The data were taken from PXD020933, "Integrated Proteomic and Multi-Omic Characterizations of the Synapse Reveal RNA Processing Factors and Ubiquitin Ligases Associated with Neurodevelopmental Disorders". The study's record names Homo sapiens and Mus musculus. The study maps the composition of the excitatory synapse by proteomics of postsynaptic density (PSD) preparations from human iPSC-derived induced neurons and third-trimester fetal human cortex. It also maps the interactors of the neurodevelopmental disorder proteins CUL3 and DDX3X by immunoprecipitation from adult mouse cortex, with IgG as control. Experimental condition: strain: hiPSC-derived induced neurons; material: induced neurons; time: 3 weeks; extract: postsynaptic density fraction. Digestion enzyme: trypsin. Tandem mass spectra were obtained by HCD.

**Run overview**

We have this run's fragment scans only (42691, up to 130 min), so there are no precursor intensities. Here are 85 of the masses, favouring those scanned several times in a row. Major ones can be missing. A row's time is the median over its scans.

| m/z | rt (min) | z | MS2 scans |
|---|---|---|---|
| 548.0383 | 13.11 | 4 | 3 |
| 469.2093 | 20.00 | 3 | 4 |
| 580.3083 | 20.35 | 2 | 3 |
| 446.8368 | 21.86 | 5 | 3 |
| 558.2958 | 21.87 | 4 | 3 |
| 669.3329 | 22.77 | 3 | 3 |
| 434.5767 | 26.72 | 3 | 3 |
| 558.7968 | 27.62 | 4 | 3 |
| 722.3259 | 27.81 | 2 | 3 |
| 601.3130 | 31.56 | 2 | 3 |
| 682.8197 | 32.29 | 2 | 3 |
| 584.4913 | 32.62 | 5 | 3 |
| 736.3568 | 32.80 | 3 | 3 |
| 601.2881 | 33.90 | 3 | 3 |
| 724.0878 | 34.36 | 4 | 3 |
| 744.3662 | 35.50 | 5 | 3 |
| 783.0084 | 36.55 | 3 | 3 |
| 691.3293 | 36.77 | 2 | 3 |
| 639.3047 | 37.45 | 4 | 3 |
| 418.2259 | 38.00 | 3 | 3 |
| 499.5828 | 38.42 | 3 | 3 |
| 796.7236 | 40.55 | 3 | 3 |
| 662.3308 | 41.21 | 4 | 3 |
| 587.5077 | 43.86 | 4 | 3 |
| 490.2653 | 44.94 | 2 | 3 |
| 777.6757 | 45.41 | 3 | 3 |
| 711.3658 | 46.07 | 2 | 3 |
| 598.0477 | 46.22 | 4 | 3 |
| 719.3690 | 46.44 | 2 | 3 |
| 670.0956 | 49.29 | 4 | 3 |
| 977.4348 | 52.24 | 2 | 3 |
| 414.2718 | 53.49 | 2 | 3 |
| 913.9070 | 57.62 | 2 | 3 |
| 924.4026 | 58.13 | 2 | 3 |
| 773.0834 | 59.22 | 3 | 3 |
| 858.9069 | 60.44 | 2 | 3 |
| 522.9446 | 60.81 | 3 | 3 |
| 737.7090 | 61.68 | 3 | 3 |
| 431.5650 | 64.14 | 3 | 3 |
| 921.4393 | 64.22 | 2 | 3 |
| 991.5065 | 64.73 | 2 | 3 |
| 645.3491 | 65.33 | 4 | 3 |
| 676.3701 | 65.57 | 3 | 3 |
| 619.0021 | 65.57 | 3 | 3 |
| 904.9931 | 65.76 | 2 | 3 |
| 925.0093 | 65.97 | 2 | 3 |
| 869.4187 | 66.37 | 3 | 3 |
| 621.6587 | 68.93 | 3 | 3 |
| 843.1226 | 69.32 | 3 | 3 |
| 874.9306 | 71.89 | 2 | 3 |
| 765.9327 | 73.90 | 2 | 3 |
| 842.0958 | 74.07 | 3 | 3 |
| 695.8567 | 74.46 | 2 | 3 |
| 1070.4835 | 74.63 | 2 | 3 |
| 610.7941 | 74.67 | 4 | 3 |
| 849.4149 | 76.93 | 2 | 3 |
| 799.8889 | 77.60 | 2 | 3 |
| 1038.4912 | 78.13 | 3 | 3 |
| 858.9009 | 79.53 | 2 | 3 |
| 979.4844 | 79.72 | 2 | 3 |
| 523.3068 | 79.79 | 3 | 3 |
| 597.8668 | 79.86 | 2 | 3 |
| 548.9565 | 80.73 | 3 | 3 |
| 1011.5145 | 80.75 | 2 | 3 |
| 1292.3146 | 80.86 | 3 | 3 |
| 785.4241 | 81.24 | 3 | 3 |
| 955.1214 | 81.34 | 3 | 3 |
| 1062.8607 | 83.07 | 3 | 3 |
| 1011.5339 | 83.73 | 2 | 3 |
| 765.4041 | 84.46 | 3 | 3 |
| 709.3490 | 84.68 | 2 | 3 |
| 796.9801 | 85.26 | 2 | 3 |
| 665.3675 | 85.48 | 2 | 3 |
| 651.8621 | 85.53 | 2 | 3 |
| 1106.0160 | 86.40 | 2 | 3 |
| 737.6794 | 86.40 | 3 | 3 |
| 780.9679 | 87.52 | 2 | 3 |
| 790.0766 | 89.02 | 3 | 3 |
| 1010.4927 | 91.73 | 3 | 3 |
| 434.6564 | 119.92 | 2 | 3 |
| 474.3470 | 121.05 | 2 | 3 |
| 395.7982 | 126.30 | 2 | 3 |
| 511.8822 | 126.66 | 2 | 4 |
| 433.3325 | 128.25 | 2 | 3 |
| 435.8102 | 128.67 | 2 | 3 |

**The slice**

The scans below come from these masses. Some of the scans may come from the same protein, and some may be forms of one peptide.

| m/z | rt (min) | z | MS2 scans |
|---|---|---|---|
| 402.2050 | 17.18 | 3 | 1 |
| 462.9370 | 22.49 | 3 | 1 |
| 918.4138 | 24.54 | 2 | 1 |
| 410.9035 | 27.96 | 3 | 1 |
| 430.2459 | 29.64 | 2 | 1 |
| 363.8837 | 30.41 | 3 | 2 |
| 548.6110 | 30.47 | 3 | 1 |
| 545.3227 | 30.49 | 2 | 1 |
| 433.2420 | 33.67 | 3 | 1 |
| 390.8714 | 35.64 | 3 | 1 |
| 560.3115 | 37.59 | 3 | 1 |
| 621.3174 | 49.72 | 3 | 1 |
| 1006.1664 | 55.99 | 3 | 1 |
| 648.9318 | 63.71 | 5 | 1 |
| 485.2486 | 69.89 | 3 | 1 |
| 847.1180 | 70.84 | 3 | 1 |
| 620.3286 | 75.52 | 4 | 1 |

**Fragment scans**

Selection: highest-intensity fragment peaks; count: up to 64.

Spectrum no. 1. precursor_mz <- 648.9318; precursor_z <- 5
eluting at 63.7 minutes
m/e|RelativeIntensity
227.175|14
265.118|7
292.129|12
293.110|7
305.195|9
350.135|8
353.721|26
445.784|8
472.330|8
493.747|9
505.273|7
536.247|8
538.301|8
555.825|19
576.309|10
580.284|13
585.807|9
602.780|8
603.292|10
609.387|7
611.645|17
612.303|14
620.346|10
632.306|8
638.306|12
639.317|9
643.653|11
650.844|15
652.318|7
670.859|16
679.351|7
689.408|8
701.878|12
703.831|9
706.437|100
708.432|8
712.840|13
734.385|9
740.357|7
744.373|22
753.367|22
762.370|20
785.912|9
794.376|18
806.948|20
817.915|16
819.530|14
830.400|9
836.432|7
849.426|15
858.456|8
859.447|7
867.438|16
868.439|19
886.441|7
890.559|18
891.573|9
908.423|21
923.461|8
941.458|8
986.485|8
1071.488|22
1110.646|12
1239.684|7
Candidates, best first: unknown

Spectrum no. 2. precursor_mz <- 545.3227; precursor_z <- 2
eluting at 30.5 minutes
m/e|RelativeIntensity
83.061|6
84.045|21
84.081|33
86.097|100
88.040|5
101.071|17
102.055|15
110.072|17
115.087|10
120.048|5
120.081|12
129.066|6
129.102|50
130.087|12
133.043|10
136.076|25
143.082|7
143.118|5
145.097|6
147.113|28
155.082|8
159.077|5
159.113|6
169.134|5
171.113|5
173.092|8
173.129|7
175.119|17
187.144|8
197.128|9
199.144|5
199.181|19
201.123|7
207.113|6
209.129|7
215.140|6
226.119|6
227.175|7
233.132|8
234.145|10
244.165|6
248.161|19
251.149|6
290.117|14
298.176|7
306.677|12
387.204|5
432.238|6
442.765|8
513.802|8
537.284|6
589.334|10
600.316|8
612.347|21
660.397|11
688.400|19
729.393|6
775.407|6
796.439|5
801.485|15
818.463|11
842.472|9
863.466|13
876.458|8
Candidates, best first: {"LLC(cam)VIKDTK": "confident, 99%"}
Matched peaks: 86.097 [imm L/I], 129.102 [y1-H2O], 84.081 [imm K-NH3], 147.113 [y1], 199.181 [a2], 248.161 [y2], 863.466 [y7], 130.087 [y1-NH3], 133.043 [imm C(cam)], 227.175 [b2], 432.238 [y7++], 88.040 [imm D], 387.204 [b3]
Probable co-eluting peptide: AAM(ox)IVNQLSK/2 at m/z 545.80, with 143.082 [b2], 234.145 [y2], 290.117 [b3], 589.334 [y5], 688.400 [y6], 801.485 [y7]

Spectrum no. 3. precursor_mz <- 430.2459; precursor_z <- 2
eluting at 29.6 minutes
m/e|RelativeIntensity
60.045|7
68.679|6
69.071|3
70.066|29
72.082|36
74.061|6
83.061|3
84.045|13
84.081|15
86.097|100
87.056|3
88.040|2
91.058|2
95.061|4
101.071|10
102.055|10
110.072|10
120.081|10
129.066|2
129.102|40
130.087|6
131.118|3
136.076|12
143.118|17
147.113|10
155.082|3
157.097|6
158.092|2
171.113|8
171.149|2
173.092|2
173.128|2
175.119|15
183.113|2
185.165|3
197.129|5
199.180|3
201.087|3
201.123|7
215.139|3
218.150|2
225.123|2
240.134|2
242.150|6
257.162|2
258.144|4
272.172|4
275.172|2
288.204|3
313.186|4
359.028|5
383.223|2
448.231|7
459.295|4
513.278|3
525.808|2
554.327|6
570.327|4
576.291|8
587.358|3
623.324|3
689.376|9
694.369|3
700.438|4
Candidates, best first: {"AVIQC(cam)LR": "probable, 95%"}
Matched peaks: 86.097 [imm L/I], 72.082 [imm V], 143.118 [a2], 175.119 [y1], 84.045 [imm Q-NH3], 101.071 [imm Q], 689.376 [y5], 576.291 [y4], 171.113 [b2], 448.231 [y3], 288.204 [y2], 158.092 [y1-NH3]

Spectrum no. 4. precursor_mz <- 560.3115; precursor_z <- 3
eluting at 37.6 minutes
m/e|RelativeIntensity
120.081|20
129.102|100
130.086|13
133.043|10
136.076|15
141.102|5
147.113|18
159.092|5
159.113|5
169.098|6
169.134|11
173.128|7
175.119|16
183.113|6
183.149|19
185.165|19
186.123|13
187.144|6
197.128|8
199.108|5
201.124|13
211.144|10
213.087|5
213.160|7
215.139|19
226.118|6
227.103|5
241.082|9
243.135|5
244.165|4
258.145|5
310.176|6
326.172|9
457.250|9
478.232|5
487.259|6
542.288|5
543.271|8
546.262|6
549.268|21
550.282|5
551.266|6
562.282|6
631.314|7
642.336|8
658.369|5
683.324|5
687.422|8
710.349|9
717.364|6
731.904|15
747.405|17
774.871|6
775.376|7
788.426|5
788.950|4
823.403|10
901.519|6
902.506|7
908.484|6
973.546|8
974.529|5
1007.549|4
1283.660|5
Candidates, best first: {"GKPIFEVNKQDIYK": "probable, 90%"}
Matched peaks: 129.102 [y1-H2O], 120.081 [imm F], 147.113 [y1], 747.405 [y12++], 136.076 [imm Y], 130.086 [y1-NH3], 186.123 [b2], 642.336 [y10++], 908.484 [y7], 310.176 [y2], 169.098 [b2-NH3], 1283.660 [y10], 1007.549 [y8]

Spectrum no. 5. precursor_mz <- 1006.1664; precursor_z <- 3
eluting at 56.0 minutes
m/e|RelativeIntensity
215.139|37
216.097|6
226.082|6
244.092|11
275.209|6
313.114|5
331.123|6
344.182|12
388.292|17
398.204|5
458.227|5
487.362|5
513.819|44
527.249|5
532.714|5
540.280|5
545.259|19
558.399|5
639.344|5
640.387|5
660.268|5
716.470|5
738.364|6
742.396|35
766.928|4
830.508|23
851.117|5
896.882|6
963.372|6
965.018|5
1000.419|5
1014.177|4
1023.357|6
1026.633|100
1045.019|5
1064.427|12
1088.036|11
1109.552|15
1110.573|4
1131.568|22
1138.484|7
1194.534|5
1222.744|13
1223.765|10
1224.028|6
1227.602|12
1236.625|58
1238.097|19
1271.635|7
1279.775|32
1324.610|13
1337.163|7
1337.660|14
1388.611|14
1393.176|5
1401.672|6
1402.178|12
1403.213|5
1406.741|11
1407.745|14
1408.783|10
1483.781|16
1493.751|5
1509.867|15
Candidates, best first: {"TLENSPISSC(cam)DTSDTEGPVPVNSAAVLKK": "confident, 99%"}
Matched peaks: 1026.633 [y10], 1236.625 [y24++], 513.819 [y10++], 215.139 [b2], 1279.775 [y13], 830.508 [y8], 1131.568 [y22++], 545.259 [b5], 388.292 [y3], 1509.867 [y15], 1337.660 [y26++ iso1], 1222.744 [y12], 1227.602 [y24-H2O++], 1402.178 [y27++ iso1], 344.182 [b3], 1088.036 [y21++], 244.092 [internal EN], 1271.635 [y25-NH3++], 1337.163 [y26++], 226.082 [internal EN-H2O], 1401.672 [y27++], 331.123 [internal ENS], 216.097 [internal EN-CO], 275.209 [y2], 738.364 [b7-NH3], 313.114 [internal ENS-H2O], 716.470 [y7], 1393.176 [y27-NH3++], 640.387 [y13++], 527.249 [b5-H2O], 660.268 [internal PISSC(cam)D], 398.204 [internal PVNS], 558.399 [y5], 458.227 [b4], 540.280 [internal PVNSAA], 487.362 [y4]

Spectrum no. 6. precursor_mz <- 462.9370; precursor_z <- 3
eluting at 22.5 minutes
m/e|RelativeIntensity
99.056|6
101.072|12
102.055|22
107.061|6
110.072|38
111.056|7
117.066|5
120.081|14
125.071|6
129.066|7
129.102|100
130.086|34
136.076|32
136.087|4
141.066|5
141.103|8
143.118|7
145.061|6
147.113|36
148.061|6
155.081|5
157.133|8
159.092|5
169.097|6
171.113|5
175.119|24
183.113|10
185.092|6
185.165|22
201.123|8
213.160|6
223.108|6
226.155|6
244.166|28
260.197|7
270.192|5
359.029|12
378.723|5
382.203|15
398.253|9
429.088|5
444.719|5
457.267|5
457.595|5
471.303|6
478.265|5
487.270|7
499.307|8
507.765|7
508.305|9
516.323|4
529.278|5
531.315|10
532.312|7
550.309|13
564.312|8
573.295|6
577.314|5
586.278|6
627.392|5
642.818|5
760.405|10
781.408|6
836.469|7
Candidates, best first: {"RLQTKEEELLK": "confident, 99%"}
Matched peaks: 129.102 [y1-H2O], 147.113 [y1], 130.086 [y1-NH3], 102.055 [imm E], 550.309 [y9-H2O++], 101.072 [imm Q], 760.405 [y6], 398.253 [b3], 499.307 [b4], 564.312 [b9++], 507.765 [b8++], 260.197 [y2], 471.303 [a4], 378.723 [b6++], 627.392 [b5], 270.192 [b2], 457.267 [p-NH3+++]

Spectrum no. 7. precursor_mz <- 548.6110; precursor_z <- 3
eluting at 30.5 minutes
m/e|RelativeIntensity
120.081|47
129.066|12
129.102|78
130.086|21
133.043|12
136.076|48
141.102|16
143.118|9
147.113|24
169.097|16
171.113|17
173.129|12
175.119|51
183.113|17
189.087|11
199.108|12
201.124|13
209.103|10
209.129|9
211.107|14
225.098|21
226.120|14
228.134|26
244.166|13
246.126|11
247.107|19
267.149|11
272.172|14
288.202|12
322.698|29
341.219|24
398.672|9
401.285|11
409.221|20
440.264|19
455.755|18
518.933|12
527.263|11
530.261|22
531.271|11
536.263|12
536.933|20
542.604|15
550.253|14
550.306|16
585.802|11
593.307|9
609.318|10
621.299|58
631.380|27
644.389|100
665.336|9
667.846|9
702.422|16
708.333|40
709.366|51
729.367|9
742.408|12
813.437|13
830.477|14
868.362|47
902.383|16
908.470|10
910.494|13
Candidates, best first: {"QYQEHQQATELLR": "confident, 99%"}
Matched peaks: 175.119 [y1], 136.076 [imm Y], 631.380 [y5], 702.422 [y6], 542.604 [p-H2O+++], 830.477 [y7], 813.437 [y7-NH3], 288.202 [y2], 401.285 [y3], 398.672 [b6-H2O++], 667.846 [y11-H2O++]

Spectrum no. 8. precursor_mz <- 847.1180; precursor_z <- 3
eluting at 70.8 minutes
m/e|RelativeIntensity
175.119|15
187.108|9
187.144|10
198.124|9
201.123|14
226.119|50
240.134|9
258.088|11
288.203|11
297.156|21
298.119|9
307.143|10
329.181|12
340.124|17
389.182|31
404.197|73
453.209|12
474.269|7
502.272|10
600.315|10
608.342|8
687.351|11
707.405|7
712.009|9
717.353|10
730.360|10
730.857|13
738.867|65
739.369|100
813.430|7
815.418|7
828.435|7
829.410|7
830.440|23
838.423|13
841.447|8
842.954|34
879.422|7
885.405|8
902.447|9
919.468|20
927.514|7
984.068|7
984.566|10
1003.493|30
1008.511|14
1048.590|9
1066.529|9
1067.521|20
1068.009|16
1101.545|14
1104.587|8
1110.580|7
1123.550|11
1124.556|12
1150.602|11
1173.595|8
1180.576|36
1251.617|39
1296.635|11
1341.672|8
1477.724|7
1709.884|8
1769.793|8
Candidates, best first: {"SIQPYQIPITGPAAVTSQSPVPC(cam)K": "confident, 99%"}
Matched peaks: 404.197 [y3], 226.119 [internal GPA], 389.182 [internal QPY], 1003.493 [y9], 830.440 [b7], 297.156 [internal GPAA], 201.123 [b2], 329.181 [b3], 687.351 [y6], 600.315 [y5], 307.143 [y2], 717.353 [b6], 902.447 [y8], 240.134 [internal PAA], 1173.595 [y11], 885.405 [y8-NH3], 1709.884 [y17], 841.447 [p-NH3+++], 1341.672 [y13], 815.418 [y7]

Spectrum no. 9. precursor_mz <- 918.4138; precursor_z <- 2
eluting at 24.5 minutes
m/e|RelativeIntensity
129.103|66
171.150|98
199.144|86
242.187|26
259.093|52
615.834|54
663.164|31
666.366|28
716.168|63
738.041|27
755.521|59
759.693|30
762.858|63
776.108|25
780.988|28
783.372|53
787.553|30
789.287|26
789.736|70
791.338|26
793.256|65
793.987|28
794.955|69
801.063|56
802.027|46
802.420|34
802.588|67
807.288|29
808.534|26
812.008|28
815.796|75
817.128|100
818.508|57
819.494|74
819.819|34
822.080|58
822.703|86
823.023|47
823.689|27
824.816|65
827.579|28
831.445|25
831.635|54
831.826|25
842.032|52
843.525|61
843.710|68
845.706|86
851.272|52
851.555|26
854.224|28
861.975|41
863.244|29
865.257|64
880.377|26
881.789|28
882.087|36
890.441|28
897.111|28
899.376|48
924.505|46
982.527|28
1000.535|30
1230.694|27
Candidates, best first: no peptide assigned

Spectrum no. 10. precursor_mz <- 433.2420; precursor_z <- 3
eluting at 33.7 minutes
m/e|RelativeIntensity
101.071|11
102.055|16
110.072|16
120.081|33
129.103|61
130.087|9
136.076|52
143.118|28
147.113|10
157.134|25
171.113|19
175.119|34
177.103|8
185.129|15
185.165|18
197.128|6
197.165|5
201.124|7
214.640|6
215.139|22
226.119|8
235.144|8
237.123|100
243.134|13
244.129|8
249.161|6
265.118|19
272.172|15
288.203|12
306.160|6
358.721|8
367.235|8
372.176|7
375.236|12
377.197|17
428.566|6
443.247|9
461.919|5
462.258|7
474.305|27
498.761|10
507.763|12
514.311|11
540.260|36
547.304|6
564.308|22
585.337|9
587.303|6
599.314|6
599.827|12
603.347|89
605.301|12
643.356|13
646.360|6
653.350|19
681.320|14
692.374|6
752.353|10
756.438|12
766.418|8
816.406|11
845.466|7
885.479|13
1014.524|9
Candidates, best first: {"LGLYTFESLVR": "probable, 95%"}
Matched peaks: 603.347 [y5], 136.076 [imm Y], 175.119 [y1], 120.081 [imm F], 143.118 [a2], 474.305 [y4], 564.308 [y9++], 171.113 [b2], 102.055 [imm E], 507.763 [y8++], 498.761 [y8-H2O++], 585.337 [y5-H2O], 1014.524 [y8]

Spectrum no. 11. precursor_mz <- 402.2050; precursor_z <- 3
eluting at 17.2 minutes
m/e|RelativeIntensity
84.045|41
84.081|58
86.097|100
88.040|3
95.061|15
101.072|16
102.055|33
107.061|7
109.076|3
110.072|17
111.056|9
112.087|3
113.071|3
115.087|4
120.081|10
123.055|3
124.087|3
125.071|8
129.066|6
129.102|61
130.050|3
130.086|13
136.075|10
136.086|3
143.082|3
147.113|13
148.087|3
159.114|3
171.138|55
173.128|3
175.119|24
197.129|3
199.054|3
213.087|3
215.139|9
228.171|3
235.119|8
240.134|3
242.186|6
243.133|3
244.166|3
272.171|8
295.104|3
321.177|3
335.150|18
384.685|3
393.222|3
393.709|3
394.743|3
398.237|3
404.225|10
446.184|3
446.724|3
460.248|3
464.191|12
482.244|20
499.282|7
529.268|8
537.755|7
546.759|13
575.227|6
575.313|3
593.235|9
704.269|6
Candidates, best first: {"LKQLEEEC(cam)R": "confident, 99%"}
Matched peaks: 86.097 [imm L/I], 84.081 [imm K-NH3], 84.045 [imm E-H2O], 102.055 [imm E], 175.119 [y1], 335.150 [y2], 101.072 [imm Q], 464.191 [y3], 593.235 [y4], 704.269 [y5-H2O], 242.186 [b2], 575.227 [y4-H2O], 446.184 [y3-H2O], 112.087 [imm R-NH3]

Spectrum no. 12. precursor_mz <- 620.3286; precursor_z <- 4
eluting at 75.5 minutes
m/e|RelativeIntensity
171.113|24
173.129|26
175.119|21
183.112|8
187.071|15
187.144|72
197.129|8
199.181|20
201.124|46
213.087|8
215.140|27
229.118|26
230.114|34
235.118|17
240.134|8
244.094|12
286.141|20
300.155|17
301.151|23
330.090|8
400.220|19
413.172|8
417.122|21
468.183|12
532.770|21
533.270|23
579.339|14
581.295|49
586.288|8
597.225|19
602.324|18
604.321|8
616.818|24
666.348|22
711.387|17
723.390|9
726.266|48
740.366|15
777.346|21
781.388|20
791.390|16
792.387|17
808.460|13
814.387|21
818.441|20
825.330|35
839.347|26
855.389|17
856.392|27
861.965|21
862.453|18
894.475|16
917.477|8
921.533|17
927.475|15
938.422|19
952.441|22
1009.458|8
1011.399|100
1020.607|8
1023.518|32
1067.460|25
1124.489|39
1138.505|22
Candidates, best first: {"TQAVLDQSDVYTHVLSAFVEKK": "probable, 90%"}
Matched peaks: 230.114 [b2], 301.151 [b3], 861.965 [y15++], 818.441 [y14++], 400.220 [b4], 711.387 [y12++], 921.533 [y8], 579.339 [y10++], 808.460 [y7], 917.477 [y16-NH3++], 1020.607 [y9], 213.087 [b2-NH3]

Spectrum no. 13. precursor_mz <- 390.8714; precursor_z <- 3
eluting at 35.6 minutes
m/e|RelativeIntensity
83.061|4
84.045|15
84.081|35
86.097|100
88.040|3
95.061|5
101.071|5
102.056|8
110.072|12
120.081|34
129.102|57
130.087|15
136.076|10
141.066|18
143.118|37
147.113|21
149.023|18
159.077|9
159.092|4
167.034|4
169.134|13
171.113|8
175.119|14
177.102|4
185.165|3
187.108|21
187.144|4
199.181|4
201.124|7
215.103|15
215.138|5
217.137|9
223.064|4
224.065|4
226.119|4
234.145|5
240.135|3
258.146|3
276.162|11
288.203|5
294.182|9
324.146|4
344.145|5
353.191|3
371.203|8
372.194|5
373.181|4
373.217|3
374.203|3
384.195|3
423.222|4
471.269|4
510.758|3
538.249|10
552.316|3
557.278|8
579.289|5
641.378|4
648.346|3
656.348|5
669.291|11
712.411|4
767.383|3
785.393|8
Candidates, best first: no reliable match

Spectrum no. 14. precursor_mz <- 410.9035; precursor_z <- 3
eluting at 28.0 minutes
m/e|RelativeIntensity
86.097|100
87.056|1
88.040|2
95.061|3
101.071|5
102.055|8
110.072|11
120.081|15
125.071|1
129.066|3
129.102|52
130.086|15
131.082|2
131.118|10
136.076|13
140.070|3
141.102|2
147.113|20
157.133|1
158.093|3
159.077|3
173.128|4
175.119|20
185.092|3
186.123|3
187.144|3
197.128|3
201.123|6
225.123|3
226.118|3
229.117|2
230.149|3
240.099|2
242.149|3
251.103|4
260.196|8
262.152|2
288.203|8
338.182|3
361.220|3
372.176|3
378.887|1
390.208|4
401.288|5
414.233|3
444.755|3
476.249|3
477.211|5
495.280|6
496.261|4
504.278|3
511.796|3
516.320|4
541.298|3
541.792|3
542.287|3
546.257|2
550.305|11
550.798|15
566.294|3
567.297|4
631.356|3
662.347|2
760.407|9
Compared with scan 6, the neutral mass is about 156.10 Da lighter. The peaks in common include scan 6's y1, y2 and y6. Moved by the same mass: that scan's b3 to 242.149 (b2 here).
Candidates, best first: {"LQTKEEELLK": "confident, 99%"}
Matched peaks: 86.097 [imm L/I], 129.102 [y1-H2O], 147.113 [y1], 550.798 [y9-NH3++], 130.086 [y1-NH3], 550.305 [y9-H2O++], 760.407 [y6], 102.055 [imm E], 260.196 [y2], 495.280 [y8++], 101.071 [imm Q], 372.176 [internal EEL], 187.144 [y3++], 242.149 [b2], 230.149 [internal TK], 444.755 [y7++], 225.123 [b2-NH3]

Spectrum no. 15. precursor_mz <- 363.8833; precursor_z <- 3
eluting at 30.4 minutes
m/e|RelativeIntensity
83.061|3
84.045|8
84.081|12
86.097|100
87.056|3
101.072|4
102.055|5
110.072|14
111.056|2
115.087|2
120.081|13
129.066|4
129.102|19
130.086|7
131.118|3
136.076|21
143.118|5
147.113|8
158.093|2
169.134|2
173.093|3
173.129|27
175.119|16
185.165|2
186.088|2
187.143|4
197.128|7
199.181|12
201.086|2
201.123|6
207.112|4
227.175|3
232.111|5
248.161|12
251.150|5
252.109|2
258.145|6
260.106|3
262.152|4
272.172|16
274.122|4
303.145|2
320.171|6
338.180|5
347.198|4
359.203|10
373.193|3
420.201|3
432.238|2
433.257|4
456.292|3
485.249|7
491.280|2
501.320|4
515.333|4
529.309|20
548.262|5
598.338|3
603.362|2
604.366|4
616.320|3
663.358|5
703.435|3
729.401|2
Same neutral mass as scan 2, in a different charge state and at about the same time. Recurring here: scan 2's b2, y1, y2 and y7++.
Candidates, best first: {"LLC(cam)VIKDTK": "confident, 99%"}
Matched peaks: 86.097 [imm L/I], 129.102 [y1-H2O], 84.081 [imm K-NH3], 248.161 [y2], 199.181 [a2], 147.113 [y1], 130.086 [y1-NH3], 604.366 [y5], 173.093 [y3-H2O++], 373.193 [internal LC(cam)V], 703.435 [y6], 227.175 [b2], 432.238 [y7++], 491.280 [y4]

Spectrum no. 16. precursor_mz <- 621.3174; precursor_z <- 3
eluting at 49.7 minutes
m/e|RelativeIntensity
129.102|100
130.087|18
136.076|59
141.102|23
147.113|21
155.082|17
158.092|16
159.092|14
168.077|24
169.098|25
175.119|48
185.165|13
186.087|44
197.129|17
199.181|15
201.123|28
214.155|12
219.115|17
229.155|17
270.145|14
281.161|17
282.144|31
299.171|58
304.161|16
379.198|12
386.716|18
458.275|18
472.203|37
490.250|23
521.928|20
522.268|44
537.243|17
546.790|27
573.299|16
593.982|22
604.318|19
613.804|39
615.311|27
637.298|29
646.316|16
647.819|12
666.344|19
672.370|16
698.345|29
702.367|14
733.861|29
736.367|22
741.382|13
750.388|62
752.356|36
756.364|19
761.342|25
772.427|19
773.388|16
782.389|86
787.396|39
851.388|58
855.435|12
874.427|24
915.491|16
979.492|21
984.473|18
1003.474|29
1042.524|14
Candidates, best first: {"QGLPATSDIKDVDSLM(ox)R": "confident, 99%"}
Matched peaks: 782.389 [y14++], 750.388 [y14-CH4SO++], 851.388 [y7], 299.171 [b3], 175.119 [y1], 522.268 [y4], 186.087 [b2], 787.396 [y7-CH4SO], 472.203 [internal PATSD], 752.356 [b8-H2O], 282.144 [b3-NH3], 698.345 [y12++], 637.298 [y5], 733.861 [y13++], 201.123 [internal SL], 615.311 [p-H2O+++], 546.790 [y9++], 169.098 [internal PA], 168.077 [b2-H2O], 141.102 [internal PA-CO], 490.250 [y8++], 736.367 [y6], 979.492 [y8], 521.928 [y14+++], 666.344 [y12-CH4SO++], 604.318 [b12-H2O++], 458.275 [y4-CH4SO], 281.161 [b3-H2O], 573.299 [y5-CH4SO], 915.491 [y8-CH4SO], 773.388 [y14-H2O++], 158.092 [a2], 672.370 [y6-CH4SO], 270.145 [internal PAT], 647.819 [y11++], 379.198 [b4-NH3]

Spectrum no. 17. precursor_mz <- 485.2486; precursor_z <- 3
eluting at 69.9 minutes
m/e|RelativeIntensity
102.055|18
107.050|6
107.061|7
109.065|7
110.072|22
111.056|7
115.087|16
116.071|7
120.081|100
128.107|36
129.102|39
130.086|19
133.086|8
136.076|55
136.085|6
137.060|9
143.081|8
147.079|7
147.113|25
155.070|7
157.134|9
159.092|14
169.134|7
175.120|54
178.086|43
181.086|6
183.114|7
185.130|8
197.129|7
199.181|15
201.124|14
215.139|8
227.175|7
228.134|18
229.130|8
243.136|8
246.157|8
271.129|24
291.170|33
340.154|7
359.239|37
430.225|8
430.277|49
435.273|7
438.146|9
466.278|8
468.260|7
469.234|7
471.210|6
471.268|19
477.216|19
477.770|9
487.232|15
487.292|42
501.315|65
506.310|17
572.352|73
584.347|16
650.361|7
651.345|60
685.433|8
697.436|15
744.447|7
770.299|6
Candidates, best first: {"YNC(cam)PSFLAAALAR": "confident, 99%"}
Matched peaks: 120.081 [imm F], 572.352 [y6], 501.315 [y5], 136.076 [imm Y], 175.120 [y1], 430.277 [y4], 359.239 [y3], 438.146 [b3], 685.433 [y7], 246.157 [y2], 229.130 [y2-NH3]

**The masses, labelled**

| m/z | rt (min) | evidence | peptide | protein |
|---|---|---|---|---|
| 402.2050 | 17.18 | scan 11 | LKQLEEEC(cam)R | AFAP1 |
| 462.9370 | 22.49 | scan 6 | RLQTKEEELLK | AFAP1 |
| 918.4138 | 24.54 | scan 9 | unknown | - |
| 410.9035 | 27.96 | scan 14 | LQTKEEELLK | AFAP1 |
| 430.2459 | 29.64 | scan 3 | AVIQC(cam)LR | AKAP9 |
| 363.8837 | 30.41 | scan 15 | LLC(cam)VIKDTK | AFAP1 |
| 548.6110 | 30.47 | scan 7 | QYQEHQQATELLR | AKAP9 |
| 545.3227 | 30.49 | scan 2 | LLC(cam)VIKDTK | AFAP1 |
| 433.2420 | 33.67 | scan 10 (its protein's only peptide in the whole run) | LGLYTFESLVR | NDST2 (rests on one peptide) |
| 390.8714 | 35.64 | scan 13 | unknown | - |
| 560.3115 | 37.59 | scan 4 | GKPIFEVNKQDIYK | SCYL2 |
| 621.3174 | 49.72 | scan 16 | QGLPATSDIKDVDSLM(ox)R | ATP8A1 |
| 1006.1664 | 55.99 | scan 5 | TLENSPISSC(cam)DTSDTEGPVPVNSAAVLKK | AFAP1 |
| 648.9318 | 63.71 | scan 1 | unknown | - |
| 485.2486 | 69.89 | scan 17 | YNC(cam)PSFLAAALAR | PPM1E |
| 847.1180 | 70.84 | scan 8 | SIQPYQIPITGPAAVTSQSPVPC(cam)K | RMC1 |
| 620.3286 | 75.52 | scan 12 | TQAVLDQSDVYTHVLSAFVEKK | RMC1 |

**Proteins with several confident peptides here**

- Scans 2, 5, 6, 11, 14 and 15: 5 peptides of Actin filament-associated protein 1 (AFAP1, Q8N556). These scans cover residues 172-180, 566-576, 615-623 and 675-703 of its 730 residues.
- Scans 3 and 7: 2 peptides of A-kinase anchor protein 9 (AKAP9, Q99996). These scans cover residues 1597-1609 and 2873-2879 of its 3907 residues.
- Scans 8 and 12: 2 peptides of Regulator of MON1-CCZ1 complex (RMC1, Q96DM3). These scans cover residues 311-334 and 451-472 of its 657 residues.